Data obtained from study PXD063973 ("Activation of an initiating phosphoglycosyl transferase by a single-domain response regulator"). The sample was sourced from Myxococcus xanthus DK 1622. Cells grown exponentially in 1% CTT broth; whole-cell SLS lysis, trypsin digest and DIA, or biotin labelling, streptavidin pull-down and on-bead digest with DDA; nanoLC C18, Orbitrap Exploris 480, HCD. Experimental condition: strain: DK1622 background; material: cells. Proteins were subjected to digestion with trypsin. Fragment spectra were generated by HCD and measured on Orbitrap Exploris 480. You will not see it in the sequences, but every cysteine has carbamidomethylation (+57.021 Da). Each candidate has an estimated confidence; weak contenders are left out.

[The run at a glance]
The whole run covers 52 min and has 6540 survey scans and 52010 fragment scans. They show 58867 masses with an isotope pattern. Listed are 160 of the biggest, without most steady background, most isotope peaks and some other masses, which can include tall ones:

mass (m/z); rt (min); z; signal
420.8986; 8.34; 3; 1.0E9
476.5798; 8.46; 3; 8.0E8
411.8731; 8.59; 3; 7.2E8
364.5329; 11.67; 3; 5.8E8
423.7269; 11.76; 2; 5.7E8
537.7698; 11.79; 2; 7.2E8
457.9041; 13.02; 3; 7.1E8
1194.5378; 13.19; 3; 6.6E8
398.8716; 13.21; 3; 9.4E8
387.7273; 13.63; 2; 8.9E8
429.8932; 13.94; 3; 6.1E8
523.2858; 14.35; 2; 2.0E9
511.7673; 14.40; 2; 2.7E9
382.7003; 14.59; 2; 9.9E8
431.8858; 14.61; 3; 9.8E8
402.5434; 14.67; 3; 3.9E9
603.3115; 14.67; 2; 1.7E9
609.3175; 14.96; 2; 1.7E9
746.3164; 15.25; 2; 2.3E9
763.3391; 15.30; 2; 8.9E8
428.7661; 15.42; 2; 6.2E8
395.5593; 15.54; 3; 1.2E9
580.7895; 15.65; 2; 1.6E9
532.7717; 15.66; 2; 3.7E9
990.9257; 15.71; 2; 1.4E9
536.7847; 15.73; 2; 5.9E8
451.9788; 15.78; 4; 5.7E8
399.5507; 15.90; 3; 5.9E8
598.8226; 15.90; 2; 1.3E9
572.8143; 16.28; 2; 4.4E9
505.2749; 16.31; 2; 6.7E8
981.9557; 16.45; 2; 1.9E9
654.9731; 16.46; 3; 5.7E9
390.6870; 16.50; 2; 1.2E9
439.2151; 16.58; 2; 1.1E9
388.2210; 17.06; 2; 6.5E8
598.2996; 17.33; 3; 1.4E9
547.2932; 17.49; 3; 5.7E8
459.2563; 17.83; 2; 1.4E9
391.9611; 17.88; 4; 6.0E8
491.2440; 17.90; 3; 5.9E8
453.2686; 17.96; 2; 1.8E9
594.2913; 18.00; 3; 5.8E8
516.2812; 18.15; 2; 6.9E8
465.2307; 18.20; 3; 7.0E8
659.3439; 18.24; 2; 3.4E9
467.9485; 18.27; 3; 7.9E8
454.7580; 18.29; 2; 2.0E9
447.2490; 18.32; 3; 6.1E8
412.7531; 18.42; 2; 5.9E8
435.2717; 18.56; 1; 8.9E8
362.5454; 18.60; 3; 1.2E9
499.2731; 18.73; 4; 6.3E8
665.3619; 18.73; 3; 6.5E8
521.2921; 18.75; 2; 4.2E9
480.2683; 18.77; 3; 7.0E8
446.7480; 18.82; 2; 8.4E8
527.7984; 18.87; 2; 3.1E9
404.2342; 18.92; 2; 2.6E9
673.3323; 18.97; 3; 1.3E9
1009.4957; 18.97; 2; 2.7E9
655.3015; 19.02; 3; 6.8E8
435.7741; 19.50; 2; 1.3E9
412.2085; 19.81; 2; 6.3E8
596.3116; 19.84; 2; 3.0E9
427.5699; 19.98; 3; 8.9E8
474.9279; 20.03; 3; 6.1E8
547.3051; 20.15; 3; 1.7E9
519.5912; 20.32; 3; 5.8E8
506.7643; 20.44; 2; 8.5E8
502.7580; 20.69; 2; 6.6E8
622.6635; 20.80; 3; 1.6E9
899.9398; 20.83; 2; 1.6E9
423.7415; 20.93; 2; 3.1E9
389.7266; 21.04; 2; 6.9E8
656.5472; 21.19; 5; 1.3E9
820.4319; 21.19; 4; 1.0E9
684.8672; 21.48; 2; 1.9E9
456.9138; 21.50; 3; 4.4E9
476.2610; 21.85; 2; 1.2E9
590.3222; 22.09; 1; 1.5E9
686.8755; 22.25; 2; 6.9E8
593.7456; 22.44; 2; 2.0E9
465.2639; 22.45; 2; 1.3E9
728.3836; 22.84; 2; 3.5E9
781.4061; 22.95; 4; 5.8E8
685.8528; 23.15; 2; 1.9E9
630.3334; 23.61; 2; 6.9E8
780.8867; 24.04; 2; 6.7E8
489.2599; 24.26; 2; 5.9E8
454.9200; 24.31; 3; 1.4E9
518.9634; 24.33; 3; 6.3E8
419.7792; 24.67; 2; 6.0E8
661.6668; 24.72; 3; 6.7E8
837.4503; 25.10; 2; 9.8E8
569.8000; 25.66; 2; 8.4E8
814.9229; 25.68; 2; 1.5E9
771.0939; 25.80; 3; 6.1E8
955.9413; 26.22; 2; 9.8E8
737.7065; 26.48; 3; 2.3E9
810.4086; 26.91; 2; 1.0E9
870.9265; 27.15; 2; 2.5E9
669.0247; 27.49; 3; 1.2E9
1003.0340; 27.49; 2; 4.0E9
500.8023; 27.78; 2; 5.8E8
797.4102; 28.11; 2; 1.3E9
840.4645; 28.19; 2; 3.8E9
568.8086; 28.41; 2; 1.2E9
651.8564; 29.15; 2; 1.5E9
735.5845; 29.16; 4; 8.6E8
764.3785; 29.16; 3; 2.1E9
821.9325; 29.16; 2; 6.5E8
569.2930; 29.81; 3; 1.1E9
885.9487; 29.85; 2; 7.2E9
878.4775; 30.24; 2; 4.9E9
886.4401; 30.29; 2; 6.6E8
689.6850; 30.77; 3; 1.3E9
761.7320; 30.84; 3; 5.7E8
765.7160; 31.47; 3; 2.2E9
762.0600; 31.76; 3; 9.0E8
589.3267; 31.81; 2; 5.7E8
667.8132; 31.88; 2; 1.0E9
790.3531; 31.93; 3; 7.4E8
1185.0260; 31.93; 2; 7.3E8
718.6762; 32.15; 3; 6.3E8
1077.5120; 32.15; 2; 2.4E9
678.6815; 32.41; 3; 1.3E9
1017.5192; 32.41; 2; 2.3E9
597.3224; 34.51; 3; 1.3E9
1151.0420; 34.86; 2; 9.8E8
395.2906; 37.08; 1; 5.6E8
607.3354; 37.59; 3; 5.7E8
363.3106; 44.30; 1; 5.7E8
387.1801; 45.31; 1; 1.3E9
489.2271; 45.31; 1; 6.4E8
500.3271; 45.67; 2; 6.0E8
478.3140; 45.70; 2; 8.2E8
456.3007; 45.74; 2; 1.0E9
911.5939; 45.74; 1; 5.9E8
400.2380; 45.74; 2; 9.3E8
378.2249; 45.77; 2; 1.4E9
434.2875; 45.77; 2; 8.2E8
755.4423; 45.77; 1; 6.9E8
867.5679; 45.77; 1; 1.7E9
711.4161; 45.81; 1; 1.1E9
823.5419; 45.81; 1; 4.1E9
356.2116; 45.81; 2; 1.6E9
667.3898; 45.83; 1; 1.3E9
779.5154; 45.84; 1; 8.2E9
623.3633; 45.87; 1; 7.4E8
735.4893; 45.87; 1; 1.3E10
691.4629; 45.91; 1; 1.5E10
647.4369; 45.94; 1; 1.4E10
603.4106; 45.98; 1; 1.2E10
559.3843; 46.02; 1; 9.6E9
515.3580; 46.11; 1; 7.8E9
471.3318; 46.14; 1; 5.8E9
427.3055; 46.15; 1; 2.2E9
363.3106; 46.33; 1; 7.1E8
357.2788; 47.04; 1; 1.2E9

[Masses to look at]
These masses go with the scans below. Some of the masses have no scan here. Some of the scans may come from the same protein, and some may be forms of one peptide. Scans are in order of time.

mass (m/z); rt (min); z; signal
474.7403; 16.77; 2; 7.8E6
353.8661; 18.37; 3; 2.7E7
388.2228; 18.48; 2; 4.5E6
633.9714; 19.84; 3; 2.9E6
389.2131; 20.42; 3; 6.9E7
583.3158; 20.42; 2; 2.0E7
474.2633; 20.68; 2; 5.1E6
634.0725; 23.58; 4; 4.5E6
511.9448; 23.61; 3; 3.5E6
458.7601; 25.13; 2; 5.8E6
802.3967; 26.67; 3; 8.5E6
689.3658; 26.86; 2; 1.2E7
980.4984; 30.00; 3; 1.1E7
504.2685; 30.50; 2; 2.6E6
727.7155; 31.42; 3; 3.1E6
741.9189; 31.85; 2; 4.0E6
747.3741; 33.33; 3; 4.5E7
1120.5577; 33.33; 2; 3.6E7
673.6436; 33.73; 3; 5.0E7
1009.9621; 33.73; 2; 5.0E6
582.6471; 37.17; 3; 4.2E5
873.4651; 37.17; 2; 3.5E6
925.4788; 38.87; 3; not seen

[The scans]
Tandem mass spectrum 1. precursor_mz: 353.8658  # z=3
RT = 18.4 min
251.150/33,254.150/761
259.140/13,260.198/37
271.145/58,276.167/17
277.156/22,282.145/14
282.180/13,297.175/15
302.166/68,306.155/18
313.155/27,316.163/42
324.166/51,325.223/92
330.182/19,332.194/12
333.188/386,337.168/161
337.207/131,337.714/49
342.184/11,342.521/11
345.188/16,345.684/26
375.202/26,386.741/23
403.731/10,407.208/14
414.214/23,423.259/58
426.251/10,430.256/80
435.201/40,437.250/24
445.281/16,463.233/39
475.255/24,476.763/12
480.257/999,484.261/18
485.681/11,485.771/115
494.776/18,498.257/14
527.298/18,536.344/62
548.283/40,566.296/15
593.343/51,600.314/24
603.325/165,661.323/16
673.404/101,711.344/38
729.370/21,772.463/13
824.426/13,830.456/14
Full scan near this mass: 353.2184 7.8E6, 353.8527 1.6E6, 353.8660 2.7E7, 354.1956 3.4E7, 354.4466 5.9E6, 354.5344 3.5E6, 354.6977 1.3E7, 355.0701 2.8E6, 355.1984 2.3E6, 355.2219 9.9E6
What each peak is: 260.198 is y2, 423.259 is y3, 536.344 is y4, 673.404 is y5, 337.207 is y5++, 772.463 is y6, 386.741 is y6++, 430.256 is y7++, 494.776 is y8++, 485.771 is y8-H2O++
Interpretation: AESVHLYLK
Estimated confidence: 90%

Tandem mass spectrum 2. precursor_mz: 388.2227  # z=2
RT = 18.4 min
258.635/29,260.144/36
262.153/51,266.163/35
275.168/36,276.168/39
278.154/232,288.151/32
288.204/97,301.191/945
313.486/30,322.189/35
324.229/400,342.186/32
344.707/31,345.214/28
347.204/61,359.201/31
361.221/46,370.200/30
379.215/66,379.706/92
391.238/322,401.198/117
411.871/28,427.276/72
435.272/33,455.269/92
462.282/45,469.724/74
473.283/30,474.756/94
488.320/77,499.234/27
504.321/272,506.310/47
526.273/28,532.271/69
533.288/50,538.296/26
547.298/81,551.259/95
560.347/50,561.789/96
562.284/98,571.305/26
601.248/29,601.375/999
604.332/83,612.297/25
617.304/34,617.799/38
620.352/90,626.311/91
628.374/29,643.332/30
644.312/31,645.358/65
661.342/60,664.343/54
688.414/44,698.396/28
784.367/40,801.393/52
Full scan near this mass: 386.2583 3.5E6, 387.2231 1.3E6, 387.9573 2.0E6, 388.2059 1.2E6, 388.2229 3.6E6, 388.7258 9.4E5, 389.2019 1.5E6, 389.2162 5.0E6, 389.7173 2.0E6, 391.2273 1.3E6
What each peak is: 278.154 is y2, 391.238 is y3, 504.321 is y4, 601.375 is y5, 301.191 is y5++, 344.707 is y6++, 260.144 is y2-H2O, 379.215 is precursor-H2O++, 379.706 is precursor-NH3++, 324.229 is int. PLL, 455.269 is int. PLLM
Interpretation: SSPLLMK
Estimated confidence: 98%

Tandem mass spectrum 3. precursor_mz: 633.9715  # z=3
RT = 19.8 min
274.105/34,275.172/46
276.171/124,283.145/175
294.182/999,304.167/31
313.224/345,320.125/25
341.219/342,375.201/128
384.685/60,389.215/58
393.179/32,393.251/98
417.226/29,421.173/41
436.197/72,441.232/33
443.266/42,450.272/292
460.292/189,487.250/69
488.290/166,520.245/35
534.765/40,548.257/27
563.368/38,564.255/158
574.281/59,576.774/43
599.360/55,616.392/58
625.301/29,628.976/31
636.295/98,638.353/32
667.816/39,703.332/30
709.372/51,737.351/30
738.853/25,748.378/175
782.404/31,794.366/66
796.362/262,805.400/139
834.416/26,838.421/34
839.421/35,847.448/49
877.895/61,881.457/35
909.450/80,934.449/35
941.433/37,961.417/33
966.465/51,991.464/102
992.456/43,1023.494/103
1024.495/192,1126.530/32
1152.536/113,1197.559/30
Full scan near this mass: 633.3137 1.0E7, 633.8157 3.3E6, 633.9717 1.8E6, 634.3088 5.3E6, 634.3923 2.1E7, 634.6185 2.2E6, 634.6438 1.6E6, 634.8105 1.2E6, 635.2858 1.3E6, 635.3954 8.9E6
What each peak is: 436.197 is y3, 564.255 is y4, 748.378 is y6, 805.400 is y7, 934.449 is y8, 991.464 is y9, 796.362 is b6, 909.450 is b7, 966.465 is b8, 548.257 is b9++, 1152.536 is b10, 576.774 is b10++, 625.301 is y11-H2O++, 738.853 is y13-NH3++, 881.457 is a7
Interpretation: YSREPYLGEGLAQTCR
Estimated confidence: 90%
Further peaks fit a co-eluting peptide: FYDAAHAGQFGYSPDAGK, 3+, precursor 634.62. Ions: 275.172 is y3, 487.250 is y5, 574.281 is y6, 737.351 is y7, 794.366 is y8, 941.433 is y9, 961.417 is b9, 1197.559 is y12

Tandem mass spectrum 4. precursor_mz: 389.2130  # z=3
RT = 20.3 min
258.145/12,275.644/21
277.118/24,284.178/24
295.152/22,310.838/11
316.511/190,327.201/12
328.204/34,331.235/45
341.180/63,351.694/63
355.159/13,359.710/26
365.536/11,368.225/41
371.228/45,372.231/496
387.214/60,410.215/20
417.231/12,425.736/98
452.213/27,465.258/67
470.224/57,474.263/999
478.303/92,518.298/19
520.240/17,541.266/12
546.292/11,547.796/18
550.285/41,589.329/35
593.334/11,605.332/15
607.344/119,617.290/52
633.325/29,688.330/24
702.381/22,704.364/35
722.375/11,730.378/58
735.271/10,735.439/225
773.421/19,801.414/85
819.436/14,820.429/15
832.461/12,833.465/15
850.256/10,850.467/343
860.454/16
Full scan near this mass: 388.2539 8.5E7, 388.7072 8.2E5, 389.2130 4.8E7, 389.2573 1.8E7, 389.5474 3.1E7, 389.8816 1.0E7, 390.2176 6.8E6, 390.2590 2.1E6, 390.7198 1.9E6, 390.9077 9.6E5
What each peak is: 331.235 is y3, 478.303 is y4, 607.344 is y5, 735.439 is y6, 368.225 is y6++, 850.467 is y7, 425.736 is y7++, 474.263 is y8++, 316.511 is y8+++, 547.796 is y9++, 365.536 is y9+++, 688.330 is b6, 589.329 is y5-H2O, 359.710 is y6-NH3++, 832.461 is y7-H2O, 465.258 is y8-H2O++, 258.145 is int. KE, 277.118 is int. EF, 341.180 is int. PDK, 470.224 is int. PDKE, 518.298 is int. KEFL, 520.240 is int. DKEF, 617.290 is int. PDKEF, 730.378 is int. PDKEFL
Interpretation: AFPDKEFLAK
Estimated confidence: 99%

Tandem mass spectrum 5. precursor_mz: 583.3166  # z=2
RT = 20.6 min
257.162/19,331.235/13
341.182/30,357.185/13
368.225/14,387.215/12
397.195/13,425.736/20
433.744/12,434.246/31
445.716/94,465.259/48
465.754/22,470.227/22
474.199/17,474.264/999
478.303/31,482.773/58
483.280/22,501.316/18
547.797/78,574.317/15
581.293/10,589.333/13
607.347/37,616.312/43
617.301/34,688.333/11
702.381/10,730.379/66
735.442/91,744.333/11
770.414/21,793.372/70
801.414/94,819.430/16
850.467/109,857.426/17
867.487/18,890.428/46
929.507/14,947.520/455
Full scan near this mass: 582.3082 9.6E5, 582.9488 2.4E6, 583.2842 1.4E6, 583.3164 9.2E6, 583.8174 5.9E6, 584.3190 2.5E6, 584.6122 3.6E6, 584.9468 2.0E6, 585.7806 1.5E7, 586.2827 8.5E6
The same neutral mass as scan 4, in a different charge state and at about the same time. Recurring here: scan 4's y4, y5, y6, y6++, y7, y7++, y8++ and y9++.
What each peak is: 331.235 is y3, 478.303 is y4, 607.347 is y5, 735.442 is y6, 368.225 is y6++, 850.467 is y7, 425.736 is y7++, 947.520 is y8, 474.264 is y8++, 547.797 is y9++, 688.333 is b6, 589.333 is y5-H2O, 929.507 is y8-H2O, 465.259 is y8-H2O++, 465.754 is y8-NH3++, 574.317 is precursor-H2O++, 341.182 is int. PDK, 470.227 is int. PDKE, 730.379 is int. PDKEFL
Interpretation: AFPDKEFLAK
Estimated confidence: 99%
Further peaks fit a co-eluting peptide: GMKGELPGSPPDFEASK, 3+, precursor 582.95. Ions: 581.293 is y5, 616.312 is b6, 793.372 is y7, 890.428 is y8

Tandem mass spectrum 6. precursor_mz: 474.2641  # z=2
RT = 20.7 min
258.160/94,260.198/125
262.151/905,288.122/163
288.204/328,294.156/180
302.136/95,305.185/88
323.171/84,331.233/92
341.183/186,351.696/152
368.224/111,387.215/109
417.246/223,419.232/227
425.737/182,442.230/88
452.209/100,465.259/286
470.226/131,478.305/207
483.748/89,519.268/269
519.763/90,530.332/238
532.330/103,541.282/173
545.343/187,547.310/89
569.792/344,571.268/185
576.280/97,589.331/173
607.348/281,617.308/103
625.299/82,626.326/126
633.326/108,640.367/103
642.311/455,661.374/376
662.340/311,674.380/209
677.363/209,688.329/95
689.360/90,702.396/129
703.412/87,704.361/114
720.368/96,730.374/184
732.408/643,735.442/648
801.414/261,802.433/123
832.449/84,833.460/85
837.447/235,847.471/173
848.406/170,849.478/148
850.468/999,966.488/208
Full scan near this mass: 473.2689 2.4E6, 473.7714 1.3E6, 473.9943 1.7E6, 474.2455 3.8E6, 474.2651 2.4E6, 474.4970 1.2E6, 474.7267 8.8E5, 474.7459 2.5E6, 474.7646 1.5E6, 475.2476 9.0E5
Relative to scan 4, this peptide measures about 218.10 Da lighter. Shared peaks include that scan's y3, y4, y5, y6, y6++, y7 and y7++. Shifted by that mass: that scan's b6 to 470.226 (b4 here).
What each peak is: 331.233 is y3, 478.305 is y4, 607.348 is y5, 735.442 is y6, 368.224 is y6++, 850.468 is y7, 425.737 is y7++, 341.183 is b3, 470.226 is b4, 730.374 is b6, 801.414 is b7, 589.331 is y5-H2O, 323.171 is b3-H2O, 442.230 is a4, 465.259 is precursor-H2O++
Interpretation: PDKEFLAK
Estimated confidence: 99%

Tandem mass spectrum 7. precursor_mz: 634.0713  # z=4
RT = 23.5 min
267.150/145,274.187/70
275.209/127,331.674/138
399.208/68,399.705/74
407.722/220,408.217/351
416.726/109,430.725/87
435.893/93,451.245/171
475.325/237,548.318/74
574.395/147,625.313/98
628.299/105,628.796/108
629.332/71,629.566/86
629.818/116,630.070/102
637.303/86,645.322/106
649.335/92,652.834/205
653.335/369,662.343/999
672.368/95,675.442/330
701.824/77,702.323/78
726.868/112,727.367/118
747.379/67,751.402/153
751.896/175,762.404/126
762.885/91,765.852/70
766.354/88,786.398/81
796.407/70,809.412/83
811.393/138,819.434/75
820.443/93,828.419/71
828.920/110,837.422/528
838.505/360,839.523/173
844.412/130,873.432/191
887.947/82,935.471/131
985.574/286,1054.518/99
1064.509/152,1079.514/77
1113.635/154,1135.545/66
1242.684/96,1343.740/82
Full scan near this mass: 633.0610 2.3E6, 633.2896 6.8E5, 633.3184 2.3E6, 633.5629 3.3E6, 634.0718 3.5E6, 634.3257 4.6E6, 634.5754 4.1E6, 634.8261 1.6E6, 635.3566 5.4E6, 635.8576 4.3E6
What each peak is: 275.209 is y2, 475.325 is y4, 574.395 is y5, 675.442 is y6, 838.505 is y7, 985.574 is y8, 1113.635 is y9, 1242.684 is y10, 1343.740 is y11, 672.368 is y11++, 751.402 is y13++, 837.422 is y15++, 887.947 is y16++, 451.245 is b3, 662.343 is b5, 331.674 is b5++, 430.725 is b7++, 548.318 is y9-H2O++, 828.419 is y15-H2O++, 828.920 is y15-NH3++, 645.322 is b5-NH3, 637.303 is b12-H2O++, 701.824 is b13-H2O++, 702.323 is b13-NH3++, 765.852 is b14-H2O++, 766.354 is b14-NH3++, 267.150 is a2, 629.566 is precursor-H2O++++, 629.818 is precursor-NH3++++, 630.070 is precursor-NH3++++ isotope
Interpretation: FFRPNPTGDGTTEQFYTVSIKK
Estimated confidence: 99%

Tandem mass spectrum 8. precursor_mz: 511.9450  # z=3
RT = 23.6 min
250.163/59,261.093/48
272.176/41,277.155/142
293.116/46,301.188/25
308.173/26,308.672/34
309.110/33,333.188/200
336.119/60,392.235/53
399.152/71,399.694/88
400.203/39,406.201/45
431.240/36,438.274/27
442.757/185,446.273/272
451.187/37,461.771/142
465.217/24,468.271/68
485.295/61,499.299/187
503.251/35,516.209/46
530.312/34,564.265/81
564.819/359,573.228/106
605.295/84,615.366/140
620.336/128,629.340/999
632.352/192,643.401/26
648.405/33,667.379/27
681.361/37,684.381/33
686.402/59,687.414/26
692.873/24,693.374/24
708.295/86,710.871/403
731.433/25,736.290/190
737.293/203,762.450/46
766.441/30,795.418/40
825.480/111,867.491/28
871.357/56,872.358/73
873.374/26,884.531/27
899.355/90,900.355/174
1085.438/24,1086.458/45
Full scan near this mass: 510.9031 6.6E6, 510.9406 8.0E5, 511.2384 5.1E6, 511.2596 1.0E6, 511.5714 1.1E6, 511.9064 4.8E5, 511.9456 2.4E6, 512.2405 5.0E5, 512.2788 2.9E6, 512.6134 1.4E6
What each peak is: 485.295 is y4, 392.235 is y7++, 442.757 is y8++, 499.299 is y9++, 564.819 is y10++, 629.340 is y11++, 710.871 is y12++, 277.155 is b2, 406.201 is b3, 468.271 is y4-NH3, 620.336 is y11-H2O++, 261.093 is int. EM, 293.116 is int. YE
Interpretation: LYEMLTGQIPGRR
Estimated confidence: 99%

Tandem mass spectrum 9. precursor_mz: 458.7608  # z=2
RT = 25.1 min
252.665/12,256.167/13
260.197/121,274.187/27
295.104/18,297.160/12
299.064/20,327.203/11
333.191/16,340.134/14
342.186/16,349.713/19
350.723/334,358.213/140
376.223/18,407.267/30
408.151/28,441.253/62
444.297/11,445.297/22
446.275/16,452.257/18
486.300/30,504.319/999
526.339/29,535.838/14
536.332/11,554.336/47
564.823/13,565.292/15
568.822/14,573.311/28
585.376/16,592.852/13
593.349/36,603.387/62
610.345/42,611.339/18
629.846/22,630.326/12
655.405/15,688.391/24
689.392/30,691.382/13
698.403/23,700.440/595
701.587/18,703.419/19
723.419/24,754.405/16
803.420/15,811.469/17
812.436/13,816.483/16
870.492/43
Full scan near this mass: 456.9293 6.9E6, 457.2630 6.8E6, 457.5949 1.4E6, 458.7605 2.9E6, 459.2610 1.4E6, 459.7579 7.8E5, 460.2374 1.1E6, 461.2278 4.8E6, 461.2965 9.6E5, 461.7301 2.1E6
What each peak is: 260.197 is y2, 407.267 is y3, 504.319 is y4, 252.665 is y4++, 603.387 is y5, 700.440 is y6, 350.723 is y6++, 811.469 is y7-H2O, 358.213 is int. PFL, 441.253 is int. PVPF, 554.336 is int. PVPFL
Interpretation: SEPVPFLK
Estimated confidence: 99%

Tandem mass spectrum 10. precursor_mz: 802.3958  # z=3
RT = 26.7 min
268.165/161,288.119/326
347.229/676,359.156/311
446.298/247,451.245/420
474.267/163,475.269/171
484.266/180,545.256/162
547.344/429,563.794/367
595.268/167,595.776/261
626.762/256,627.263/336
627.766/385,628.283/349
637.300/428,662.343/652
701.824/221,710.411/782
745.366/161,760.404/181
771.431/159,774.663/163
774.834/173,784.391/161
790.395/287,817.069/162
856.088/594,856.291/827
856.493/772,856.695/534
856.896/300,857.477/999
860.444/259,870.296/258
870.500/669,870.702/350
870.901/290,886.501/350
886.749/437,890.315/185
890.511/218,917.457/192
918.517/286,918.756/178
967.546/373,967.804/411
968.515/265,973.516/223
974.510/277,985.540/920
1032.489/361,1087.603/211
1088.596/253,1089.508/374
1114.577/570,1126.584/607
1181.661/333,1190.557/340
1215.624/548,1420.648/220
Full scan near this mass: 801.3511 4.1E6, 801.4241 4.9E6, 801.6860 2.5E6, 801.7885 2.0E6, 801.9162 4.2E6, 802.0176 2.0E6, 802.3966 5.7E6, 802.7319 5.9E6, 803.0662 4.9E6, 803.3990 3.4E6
Relative to scan 7, the neutral mass is about 128.09 Da lighter. Shared peaks include scan 7's b3 and b5. Moved by the same mass: scan 7's y4 to 347.229 (y3 here), y5 to 446.298 (y4 here), y6 to 547.344 (y5 here), y7 to 710.411 (y6 here), y8 to 857.477 (y7 here).
What each peak is: 347.229 is y3, 446.298 is y4, 547.344 is y5, 710.411 is y6, 857.477 is y7, 985.540 is y8, 1114.577 is y9, 1215.624 is y10, 451.245 is b3, 662.343 is b5, 860.444 is b7, 917.457 is b8, 1032.489 is b9, 1089.508 is b10, 545.256 is b10++, 1190.557 is b11, 595.776 is b11++, 1420.648 is b13, 968.515 is y8-NH3, 484.266 is y8-H2O++, 637.300 is b12-H2O++, 701.824 is b13-H2O++, 359.156 is int. TEQ
Interpretation: FFRPNPTGDGTTEQFYTVSIK
Estimated confidence: 99%

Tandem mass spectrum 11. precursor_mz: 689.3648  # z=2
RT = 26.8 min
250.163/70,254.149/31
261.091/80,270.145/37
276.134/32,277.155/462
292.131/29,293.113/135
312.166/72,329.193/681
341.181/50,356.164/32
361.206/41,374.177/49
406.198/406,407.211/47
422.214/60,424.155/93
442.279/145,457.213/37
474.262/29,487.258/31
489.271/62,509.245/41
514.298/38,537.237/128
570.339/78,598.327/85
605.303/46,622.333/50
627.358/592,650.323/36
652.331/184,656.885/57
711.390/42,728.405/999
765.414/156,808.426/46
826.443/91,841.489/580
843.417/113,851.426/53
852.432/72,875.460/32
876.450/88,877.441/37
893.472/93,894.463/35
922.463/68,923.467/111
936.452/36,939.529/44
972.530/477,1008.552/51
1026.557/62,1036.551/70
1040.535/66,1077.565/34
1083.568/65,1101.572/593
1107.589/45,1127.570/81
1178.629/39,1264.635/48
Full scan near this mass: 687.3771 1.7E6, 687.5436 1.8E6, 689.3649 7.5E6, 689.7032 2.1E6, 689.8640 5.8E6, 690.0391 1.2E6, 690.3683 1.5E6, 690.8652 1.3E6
Relative to scan 8, this peptide measures about 156.10 Da lighter. Shared peaks include that scan's b2 and b3. Shifted by that mass: scan 8's y4 to 329.193 (y3 here).
What each peak is: 329.193 is y3, 442.279 is y4, 570.339 is y5, 627.358 is y6, 728.405 is y7, 841.489 is y8, 972.530 is y9, 1101.572 is y10, 1264.635 is y11, 277.155 is b2, 406.198 is b3, 537.237 is b4, 650.323 is b5, 936.452 is b8, 312.166 is y3-NH3, 1083.568 is y10-H2O, 509.245 is a4, 261.091 is int. EM, 293.113 is int. YE, 356.164 is int. EML-H2O, 374.177 is int. EML, 424.155 is int. YEM
Interpretation: LYEMLTGQIPGR
Estimated confidence: 99%

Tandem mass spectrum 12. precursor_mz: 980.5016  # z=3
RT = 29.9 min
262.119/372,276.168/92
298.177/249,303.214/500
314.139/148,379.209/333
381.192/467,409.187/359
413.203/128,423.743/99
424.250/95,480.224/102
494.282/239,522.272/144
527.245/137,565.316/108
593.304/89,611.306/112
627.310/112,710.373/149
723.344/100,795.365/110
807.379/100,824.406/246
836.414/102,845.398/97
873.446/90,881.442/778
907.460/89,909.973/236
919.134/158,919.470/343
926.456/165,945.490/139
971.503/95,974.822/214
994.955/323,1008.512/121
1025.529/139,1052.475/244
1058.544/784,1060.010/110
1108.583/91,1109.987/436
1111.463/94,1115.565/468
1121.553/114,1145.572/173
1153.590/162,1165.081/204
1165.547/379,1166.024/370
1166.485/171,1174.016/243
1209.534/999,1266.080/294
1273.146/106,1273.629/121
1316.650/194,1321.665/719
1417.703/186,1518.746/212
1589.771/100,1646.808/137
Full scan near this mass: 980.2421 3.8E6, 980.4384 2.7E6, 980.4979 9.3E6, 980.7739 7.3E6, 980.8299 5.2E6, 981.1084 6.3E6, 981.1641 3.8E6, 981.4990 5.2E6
What each peak is: 303.214 is y2, 423.743 is y7++, 1108.583 is y9, 909.973 is y16++, 945.490 is y17++, 1058.544 is y19++, 1115.565 is y20++, 1165.081 is y21++, 1273.146 is y23++, 1321.665 is y24++, 881.442 is y24+++, 919.134 is y25+++, 298.177 is b3, 611.306 is b6, 710.373 is b7, 824.406 is b8, 1121.553 is b11, 1417.703 is y26-H2O++, 593.304 is b6-H2O, 807.379 is b8-NH3, 974.822 is precursor-NH3+++, 413.203 is int. PSEV, 527.245 is int. PSEVN, 919.470 is y25+++ isotope
Interpretation: SPLPSEVNPEAPSGLDQLFDKATQDKR
Estimated confidence: 90%
Further peaks fit a co-eluting peptide: GFGFIAQDDGGADVFCHHTAIQTDGFR, 3+, precursor 980.44. Ions: 262.119 is b3, 379.209 is y3, 409.187 is b4, 522.272 is b5, 723.344 is y6, 907.460 is y8, 1008.512 is y9, 1145.572 is y10

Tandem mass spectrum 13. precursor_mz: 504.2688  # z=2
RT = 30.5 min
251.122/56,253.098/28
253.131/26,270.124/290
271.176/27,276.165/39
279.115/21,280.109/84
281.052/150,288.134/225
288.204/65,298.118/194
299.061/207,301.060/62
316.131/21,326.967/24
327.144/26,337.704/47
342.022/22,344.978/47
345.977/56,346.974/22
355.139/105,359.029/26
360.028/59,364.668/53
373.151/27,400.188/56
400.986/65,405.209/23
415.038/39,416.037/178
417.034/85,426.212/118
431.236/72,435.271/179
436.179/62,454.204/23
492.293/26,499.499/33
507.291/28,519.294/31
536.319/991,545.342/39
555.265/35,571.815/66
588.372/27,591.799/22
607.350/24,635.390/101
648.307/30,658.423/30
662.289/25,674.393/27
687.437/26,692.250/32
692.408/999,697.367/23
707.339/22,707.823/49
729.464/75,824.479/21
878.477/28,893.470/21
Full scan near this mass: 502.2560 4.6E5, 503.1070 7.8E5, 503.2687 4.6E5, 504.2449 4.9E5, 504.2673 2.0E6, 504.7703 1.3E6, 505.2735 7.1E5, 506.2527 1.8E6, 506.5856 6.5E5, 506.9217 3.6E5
What each peak is: 288.204 is y2, 435.271 is y3, 536.319 is y4, 635.390 is y5, 692.408 is y6, 878.477 is y7, 316.131 is b2, 373.151 is b3, 271.176 is y2-NH3, 519.294 is y4-NH3, 674.393 is y6-H2O, 337.704 is y6-H2O++, 431.236 is y7-NH3++, 298.118 is b2-H2O, 355.139 is b3-H2O, 454.204 is b4-H2O, 555.265 is b5-H2O, 288.134 is a2
Interpretation: EWGVTFLR
Estimated confidence: 99%

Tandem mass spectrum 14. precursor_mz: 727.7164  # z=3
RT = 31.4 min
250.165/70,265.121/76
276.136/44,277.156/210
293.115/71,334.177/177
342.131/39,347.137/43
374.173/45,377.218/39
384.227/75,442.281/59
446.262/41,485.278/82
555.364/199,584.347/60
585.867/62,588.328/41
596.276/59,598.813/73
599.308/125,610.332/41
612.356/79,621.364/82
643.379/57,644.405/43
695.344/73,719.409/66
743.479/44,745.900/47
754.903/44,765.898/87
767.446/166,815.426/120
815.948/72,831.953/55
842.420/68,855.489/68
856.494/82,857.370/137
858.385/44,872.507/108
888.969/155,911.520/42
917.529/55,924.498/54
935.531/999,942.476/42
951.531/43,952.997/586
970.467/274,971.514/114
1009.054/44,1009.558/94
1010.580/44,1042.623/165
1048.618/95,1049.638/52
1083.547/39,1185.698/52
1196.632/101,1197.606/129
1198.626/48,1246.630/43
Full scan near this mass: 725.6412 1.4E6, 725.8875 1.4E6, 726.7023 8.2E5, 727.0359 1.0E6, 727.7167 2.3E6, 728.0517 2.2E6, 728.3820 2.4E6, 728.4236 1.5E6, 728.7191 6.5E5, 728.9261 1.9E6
What each peak is: 442.281 is y4, 555.364 is y5, 767.446 is y7, 384.227 is y7++, 935.531 is y9, 1048.618 is y10, 765.898 is y14++, 815.426 is y15++, 888.969 is y16++, 924.498 is y17++, 952.997 is y18++, 1009.558 is y19++, 277.156 is b2, 334.177 is b3, 1246.630 is b11, 917.529 is y9-H2O, 584.347 is y11-H2O++, 276.136 is int. GAF
Interpretation: YLGAFVSEEHLPAPDLPVAR
Estimated confidence: 99%

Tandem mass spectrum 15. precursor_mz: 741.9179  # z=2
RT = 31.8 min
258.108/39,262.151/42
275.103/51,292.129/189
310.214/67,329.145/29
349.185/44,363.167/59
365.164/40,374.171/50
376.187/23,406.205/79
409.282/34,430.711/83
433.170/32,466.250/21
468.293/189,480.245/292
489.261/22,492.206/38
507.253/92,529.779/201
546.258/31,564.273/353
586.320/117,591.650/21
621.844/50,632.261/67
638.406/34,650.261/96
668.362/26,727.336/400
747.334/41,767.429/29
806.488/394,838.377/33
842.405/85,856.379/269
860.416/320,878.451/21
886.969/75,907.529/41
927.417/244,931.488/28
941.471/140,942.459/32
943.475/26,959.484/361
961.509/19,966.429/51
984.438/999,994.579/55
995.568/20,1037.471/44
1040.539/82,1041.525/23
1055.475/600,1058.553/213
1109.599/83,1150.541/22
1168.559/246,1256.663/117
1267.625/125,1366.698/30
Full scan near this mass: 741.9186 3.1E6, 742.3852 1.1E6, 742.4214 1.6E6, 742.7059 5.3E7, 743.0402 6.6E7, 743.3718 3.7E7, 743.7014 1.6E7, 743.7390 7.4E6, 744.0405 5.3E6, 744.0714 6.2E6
What each peak is: 468.293 is y4, 638.406 is y6, 806.488 is y8, 907.529 is y9, 994.579 is y10, 1109.599 is y11, 1256.663 is y12, 489.261 is b4
Interpretation: LLFDSTPAGLPPVR
Estimated confidence: 90%
Further peaks fit a co-eluting peptide: YQAEGTPLVVLAGAEYGTGSSR, 3+, precursor 742.70. Ions: 262.151 is y2, 292.129 is b2, 349.185 is y3, 363.167 is b3, 406.205 is y4, 492.206 is b4, 507.253 is y5, 564.273 is y6, 727.336 is y7, 747.334 is b7, 856.379 is y8, 860.416 is b8, 927.417 is y9, 959.484 is b9, 984.438 is y10, 1055.475 is y11, 1058.553 is b10, 1168.559 is y12, 1267.625 is y13, 1366.698 is y14

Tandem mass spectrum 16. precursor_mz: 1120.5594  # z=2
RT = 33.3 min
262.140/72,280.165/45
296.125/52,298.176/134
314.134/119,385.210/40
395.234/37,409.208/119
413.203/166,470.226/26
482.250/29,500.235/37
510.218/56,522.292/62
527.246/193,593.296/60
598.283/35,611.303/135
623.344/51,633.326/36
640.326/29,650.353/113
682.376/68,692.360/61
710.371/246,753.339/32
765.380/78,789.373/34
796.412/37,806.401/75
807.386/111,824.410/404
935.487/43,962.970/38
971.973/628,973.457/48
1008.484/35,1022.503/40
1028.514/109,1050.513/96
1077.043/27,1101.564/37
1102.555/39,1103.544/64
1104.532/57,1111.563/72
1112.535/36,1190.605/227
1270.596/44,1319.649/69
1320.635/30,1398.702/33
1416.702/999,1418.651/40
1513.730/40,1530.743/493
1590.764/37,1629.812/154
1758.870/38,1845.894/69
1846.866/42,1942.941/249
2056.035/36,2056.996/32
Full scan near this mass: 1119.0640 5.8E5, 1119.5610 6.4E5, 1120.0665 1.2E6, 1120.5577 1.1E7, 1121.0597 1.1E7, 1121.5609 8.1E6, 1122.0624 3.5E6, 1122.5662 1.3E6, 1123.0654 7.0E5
Compared with scan 12, this peptide measures about 699.38 Da lighter. Recurring here: scan 12's b3, b6, b7 and b8. Shifted by that mass, divided by the ion's charge: that scan's y9 to 409.208 (y3 here), y24++ to 971.973 (y18++ here).
What each peak is: 262.140 is y2, 409.208 is y3, 522.292 is y4, 650.353 is y5, 765.380 is y6, 935.487 is y8, 1190.605 is y11, 1319.649 is y12, 1416.702 is y13, 1530.743 is y14, 1629.812 is y15, 1758.870 is y16, 1845.894 is y17, 1942.941 is y18, 971.973 is y18++, 2056.035 is y19, 1028.514 is y19++, 1077.043 is y20++, 298.176 is b3, 395.234 is b4, 611.303 is b6, 710.371 is b7, 824.410 is b8, 1050.513 is b10, 1590.764 is b16, 633.326 is y5-NH3, 1101.564 is y10-H2O, 1398.702 is y13-H2O, 1513.730 is y14-NH3, 962.970 is y18-H2O++, 280.165 is b3-H2O, 593.296 is b6-H2O, 692.360 is b7-H2O, 806.401 is b8-H2O, 807.386 is b8-NH3, 1103.544 is b11-H2O, 682.376 is a7, 1111.563 is precursor-H2O++, 296.125 is int. PSE-H2O, 314.134 is int. PSE, 413.203 is int. PSEV, 470.226 is int. PSGLD, 527.246 is int. PSEVN, 598.283 is int. PSGLDQ, 623.344 is int. PLPSEV
Interpretation: SPLPSEVNPEAPSGLDQLFDK
Estimated confidence: 99%

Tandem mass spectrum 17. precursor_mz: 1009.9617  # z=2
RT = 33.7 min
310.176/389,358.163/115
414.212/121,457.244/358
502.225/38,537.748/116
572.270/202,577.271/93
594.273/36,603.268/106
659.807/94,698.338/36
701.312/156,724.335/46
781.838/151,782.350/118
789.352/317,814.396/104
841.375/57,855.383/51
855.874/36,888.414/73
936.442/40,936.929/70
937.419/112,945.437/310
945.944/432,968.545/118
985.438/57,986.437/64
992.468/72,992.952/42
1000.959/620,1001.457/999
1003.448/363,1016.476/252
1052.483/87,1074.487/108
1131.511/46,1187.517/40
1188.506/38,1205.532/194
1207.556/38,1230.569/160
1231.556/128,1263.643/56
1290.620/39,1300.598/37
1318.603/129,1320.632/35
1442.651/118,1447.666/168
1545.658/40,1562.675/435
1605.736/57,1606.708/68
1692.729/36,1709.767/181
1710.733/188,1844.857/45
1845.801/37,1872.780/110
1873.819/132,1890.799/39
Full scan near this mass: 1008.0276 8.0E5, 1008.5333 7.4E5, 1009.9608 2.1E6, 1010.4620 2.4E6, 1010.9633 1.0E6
What each peak is: 310.176 is y2, 457.244 is y3, 572.270 is y4, 701.312 is y5, 814.396 is y6, 945.437 is y7, 1016.476 is y8, 1131.511 is y9, 1230.569 is y10, 1442.651 is y12, 1605.736 is y13, 414.212 is b3, 577.271 is b4, 789.352 is b6, 888.414 is b7, 1003.448 is b8, 502.225 is b8++, 1074.487 is b9, 537.748 is b9++, 1205.532 is b10, 603.268 is b10++, 1318.603 is b11, 659.807 is b11++, 1447.666 is b12, 724.335 is b12++, 1562.675 is b13, 781.838 is b13++, 1709.767 is b14, 855.383 is b14++, 1872.780 is b15, 936.442 is y15-H2O++, 936.929 is y15-NH3++, 985.438 is b8-H2O, 986.437 is b8-NH3, 1187.517 is b10-H2O, 1188.506 is b10-NH3, 594.273 is b10-H2O++, 1300.598 is b11-H2O, 1545.658 is b13-NH3, 1692.729 is b14-NH3, 1290.620 is a11, 1000.959 is precursor-H2O++, 1001.457 is precursor-NH3++, 358.163 is int. LED
Interpretation: EQRYPDVDAMLEDFYK
Estimated confidence: 98%

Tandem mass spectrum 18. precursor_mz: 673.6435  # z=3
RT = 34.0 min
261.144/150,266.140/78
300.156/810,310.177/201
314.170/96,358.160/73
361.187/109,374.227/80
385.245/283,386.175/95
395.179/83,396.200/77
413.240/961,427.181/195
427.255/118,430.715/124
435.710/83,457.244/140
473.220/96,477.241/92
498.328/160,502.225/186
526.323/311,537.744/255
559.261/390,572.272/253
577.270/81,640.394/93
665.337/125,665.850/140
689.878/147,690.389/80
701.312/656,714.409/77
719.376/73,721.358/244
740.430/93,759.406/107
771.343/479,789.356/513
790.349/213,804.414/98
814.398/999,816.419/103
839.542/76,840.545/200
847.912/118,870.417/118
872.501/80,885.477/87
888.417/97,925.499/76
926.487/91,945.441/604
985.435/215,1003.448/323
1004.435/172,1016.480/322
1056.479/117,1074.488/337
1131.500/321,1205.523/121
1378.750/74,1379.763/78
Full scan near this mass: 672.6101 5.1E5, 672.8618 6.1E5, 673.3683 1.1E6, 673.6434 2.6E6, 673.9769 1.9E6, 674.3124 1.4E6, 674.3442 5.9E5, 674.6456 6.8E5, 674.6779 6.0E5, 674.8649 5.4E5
Same neutral mass as scan 17, in a different charge state and at about the same time. Shared peaks include that scan's y2, y3, y4, y5, y6, y7, y8 and y9.
What each peak is: 310.177 is y2, 457.244 is y3, 572.272 is y4, 701.312 is y5, 814.398 is y6, 945.441 is y7, 473.220 is y7++, 1016.480 is y8, 1131.500 is y9, 577.270 is b4, 789.356 is b6, 395.179 is b6++, 888.417 is b7, 1003.448 is b8, 502.225 is b8++, 1074.488 is b9, 537.744 is b9++, 1205.523 is b10, 396.200 is b3-H2O, 559.261 is b4-H2O, 771.343 is b6-H2O, 386.175 is b6-H2O++, 870.417 is b7-H2O, 435.710 is b7-H2O++, 985.435 is b8-H2O, 1056.479 is b9-H2O, 358.160 is int. LED, 427.181 is int. PDVD
Interpretation: EQRYPDVDAMLEDFYK
Estimated confidence: 99%

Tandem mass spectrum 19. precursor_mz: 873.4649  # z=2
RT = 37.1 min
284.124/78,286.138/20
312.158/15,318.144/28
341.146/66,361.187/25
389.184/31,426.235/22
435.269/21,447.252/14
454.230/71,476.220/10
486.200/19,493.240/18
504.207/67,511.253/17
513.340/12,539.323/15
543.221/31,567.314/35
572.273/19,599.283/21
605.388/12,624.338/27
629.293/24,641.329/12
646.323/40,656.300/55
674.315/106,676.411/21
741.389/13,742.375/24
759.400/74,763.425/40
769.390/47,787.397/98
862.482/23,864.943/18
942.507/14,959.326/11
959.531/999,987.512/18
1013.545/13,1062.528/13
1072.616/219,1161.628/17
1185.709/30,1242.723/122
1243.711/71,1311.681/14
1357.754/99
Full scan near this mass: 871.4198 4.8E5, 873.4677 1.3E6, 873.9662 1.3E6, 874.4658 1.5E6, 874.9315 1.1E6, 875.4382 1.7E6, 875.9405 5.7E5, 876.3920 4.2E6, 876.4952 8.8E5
What each peak is: 435.269 is y3, 605.388 is y5, 676.411 is y6, 862.482 is y8, 959.531 is y9, 1072.616 is y10, 1185.709 is y11, 1242.723 is y12, 1357.754 is y13, 763.425 is y15++, 318.144 is b3, 389.184 is b4, 504.207 is b5, 674.315 is b7, 787.397 is b8, 1311.681 is b14, 942.507 is y9-NH3, 486.200 is b5-H2O, 543.221 is b6-H2O, 656.300 is b7-H2O, 769.390 is b8-H2O, 361.187 is a4, 646.323 is a7, 759.400 is a8, 864.943 is precursor-NH3++, 284.124 is int. PAD, 286.138 is int. DGL, 341.146 is int. GPAD, 454.230 is int. PADGL, 567.314 is int. PADGLI
Interpretation: YGPADGLIPGEAAVFLR
Estimated confidence: 99%

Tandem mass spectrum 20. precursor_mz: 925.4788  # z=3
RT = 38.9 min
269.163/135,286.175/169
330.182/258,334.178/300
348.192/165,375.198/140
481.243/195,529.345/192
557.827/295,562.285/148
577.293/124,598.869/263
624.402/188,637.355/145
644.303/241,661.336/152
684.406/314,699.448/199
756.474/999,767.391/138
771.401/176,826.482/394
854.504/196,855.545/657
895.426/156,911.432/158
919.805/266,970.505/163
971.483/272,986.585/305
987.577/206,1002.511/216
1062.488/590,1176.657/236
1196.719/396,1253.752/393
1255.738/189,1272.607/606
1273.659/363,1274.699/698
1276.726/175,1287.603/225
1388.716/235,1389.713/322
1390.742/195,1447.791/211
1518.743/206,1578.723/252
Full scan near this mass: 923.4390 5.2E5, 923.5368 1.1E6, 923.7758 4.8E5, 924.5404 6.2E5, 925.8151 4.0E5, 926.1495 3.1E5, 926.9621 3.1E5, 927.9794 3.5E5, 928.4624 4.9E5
What each peak is: 529.345 is y5, 699.448 is y7, 756.474 is y8, 855.545 is y9, 986.585 is y10, 1196.719 is y12, 598.869 is y12++, 1253.752 is y13, 1062.488 is b10, 1287.603 is b13, 644.303 is b13++, 1578.723 is b16, 919.805 is precursor-NH3+++
Interpretation: LEHPAENVGDPGAAYGPLMVGVAALGLR
Estimated confidence: 90%

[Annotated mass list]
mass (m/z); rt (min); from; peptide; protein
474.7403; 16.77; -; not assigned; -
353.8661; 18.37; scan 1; AESVHLYLK; Protein ImpD (Q1D303)
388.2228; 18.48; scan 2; SSPLLMK; Protein ImpD (Q1D303)
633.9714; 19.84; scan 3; YSREPYLGEGLAQTCR; Beta-ketoacyl synthase N-terminal domain-containing protein (Q1DAJ8)
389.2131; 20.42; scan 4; AFPDKEFLAK; Serine-threonine protein kinase (Q1DDC5)
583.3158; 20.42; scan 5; AFPDKEFLAK; Serine-threonine protein kinase (Q1DDC5)
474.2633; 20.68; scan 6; PDKEFLAK; Serine-threonine protein kinase (Q1DDC5)
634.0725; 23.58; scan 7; FFRPNPTGDGTTEQFYTVSIKK; Protein ImpD (Q1D303)
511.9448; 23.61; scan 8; LYEMLTGQIPGRR; Serine-threonine protein kinase (Q1DDC5)
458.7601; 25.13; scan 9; SEPVPFLK; Beta-ketoacyl synthase N-terminal domain-containing protein (Q1DAJ8)
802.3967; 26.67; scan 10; FFRPNPTGDGTTEQFYTVSIK; Protein ImpD (Q1D303)
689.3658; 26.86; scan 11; LYEMLTGQIPGR; Serine-threonine protein kinase (Q1DDC5)
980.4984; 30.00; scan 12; SPLPSEVNPEAPSGLDQLFDKATQDKR; Serine-threonine protein kinase (Q1DDC5)
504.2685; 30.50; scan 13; EWGVTFLR; Beta-ketoacyl synthase N-terminal domain-containing protein (Q1DAJ8)
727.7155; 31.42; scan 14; YLGAFVSEEHLPAPDLPVAR; Beta-ketoacyl synthase N-terminal domain-containing protein (Q1DAJ8)
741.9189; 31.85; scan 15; LLFDSTPAGLPPVR; Beta-ketoacyl synthase N-terminal domain-containing protein (Q1DAJ8)
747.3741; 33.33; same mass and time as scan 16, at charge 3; SPLPSEVNPEAPSGLDQLFDK; Serine-threonine protein kinase (Q1DDC5)
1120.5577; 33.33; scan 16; SPLPSEVNPEAPSGLDQLFDK; Serine-threonine protein kinase (Q1DDC5)
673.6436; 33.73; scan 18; EQRYPDVDAMLEDFYK; Serine-threonine protein kinase (Q1DDC5)
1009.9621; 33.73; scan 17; EQRYPDVDAMLEDFYK; Serine-threonine protein kinase (Q1DDC5)
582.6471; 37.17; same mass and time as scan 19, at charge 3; YGPADGLIPGEAAVFLR; Beta-ketoacyl synthase N-terminal domain-containing protein (Q1DAJ8)
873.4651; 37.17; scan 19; YGPADGLIPGEAAVFLR; Beta-ketoacyl synthase N-terminal domain-containing protein (Q1DAJ8)
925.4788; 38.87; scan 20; LEHPAENVGDPGAAYGPLMVGVAALGLR; Beta-ketoacyl synthase N-terminal domain-containing protein (Q1DAJ8)

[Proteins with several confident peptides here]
- Scans 1, 2, 7 and 10: 4 peptides of Protein ImpD (MXAN_4809, Q1D303). These scans cover residues 2-10, 69-75 and 89-110 of its 163 residues.
- Scans 3, 9, 13, 14, 15, 19 and 20: 7 peptides of Beta-ketoacyl synthase N-terminal domain-containing protein (MXAN_2097, Q1DAJ8). These scans cover residues 47-66, 110-117, 187-203, 234-263, 278-285 and 296-323 of its 354 residues.
- Scans 4, 5, 6, 8, 11, 12, 16, 17 and 18: 7 peptides of Serine-threonine protein kinase (MXAN_1088, Q1DDC5). These scans cover residues 439-504 of its 516 residues.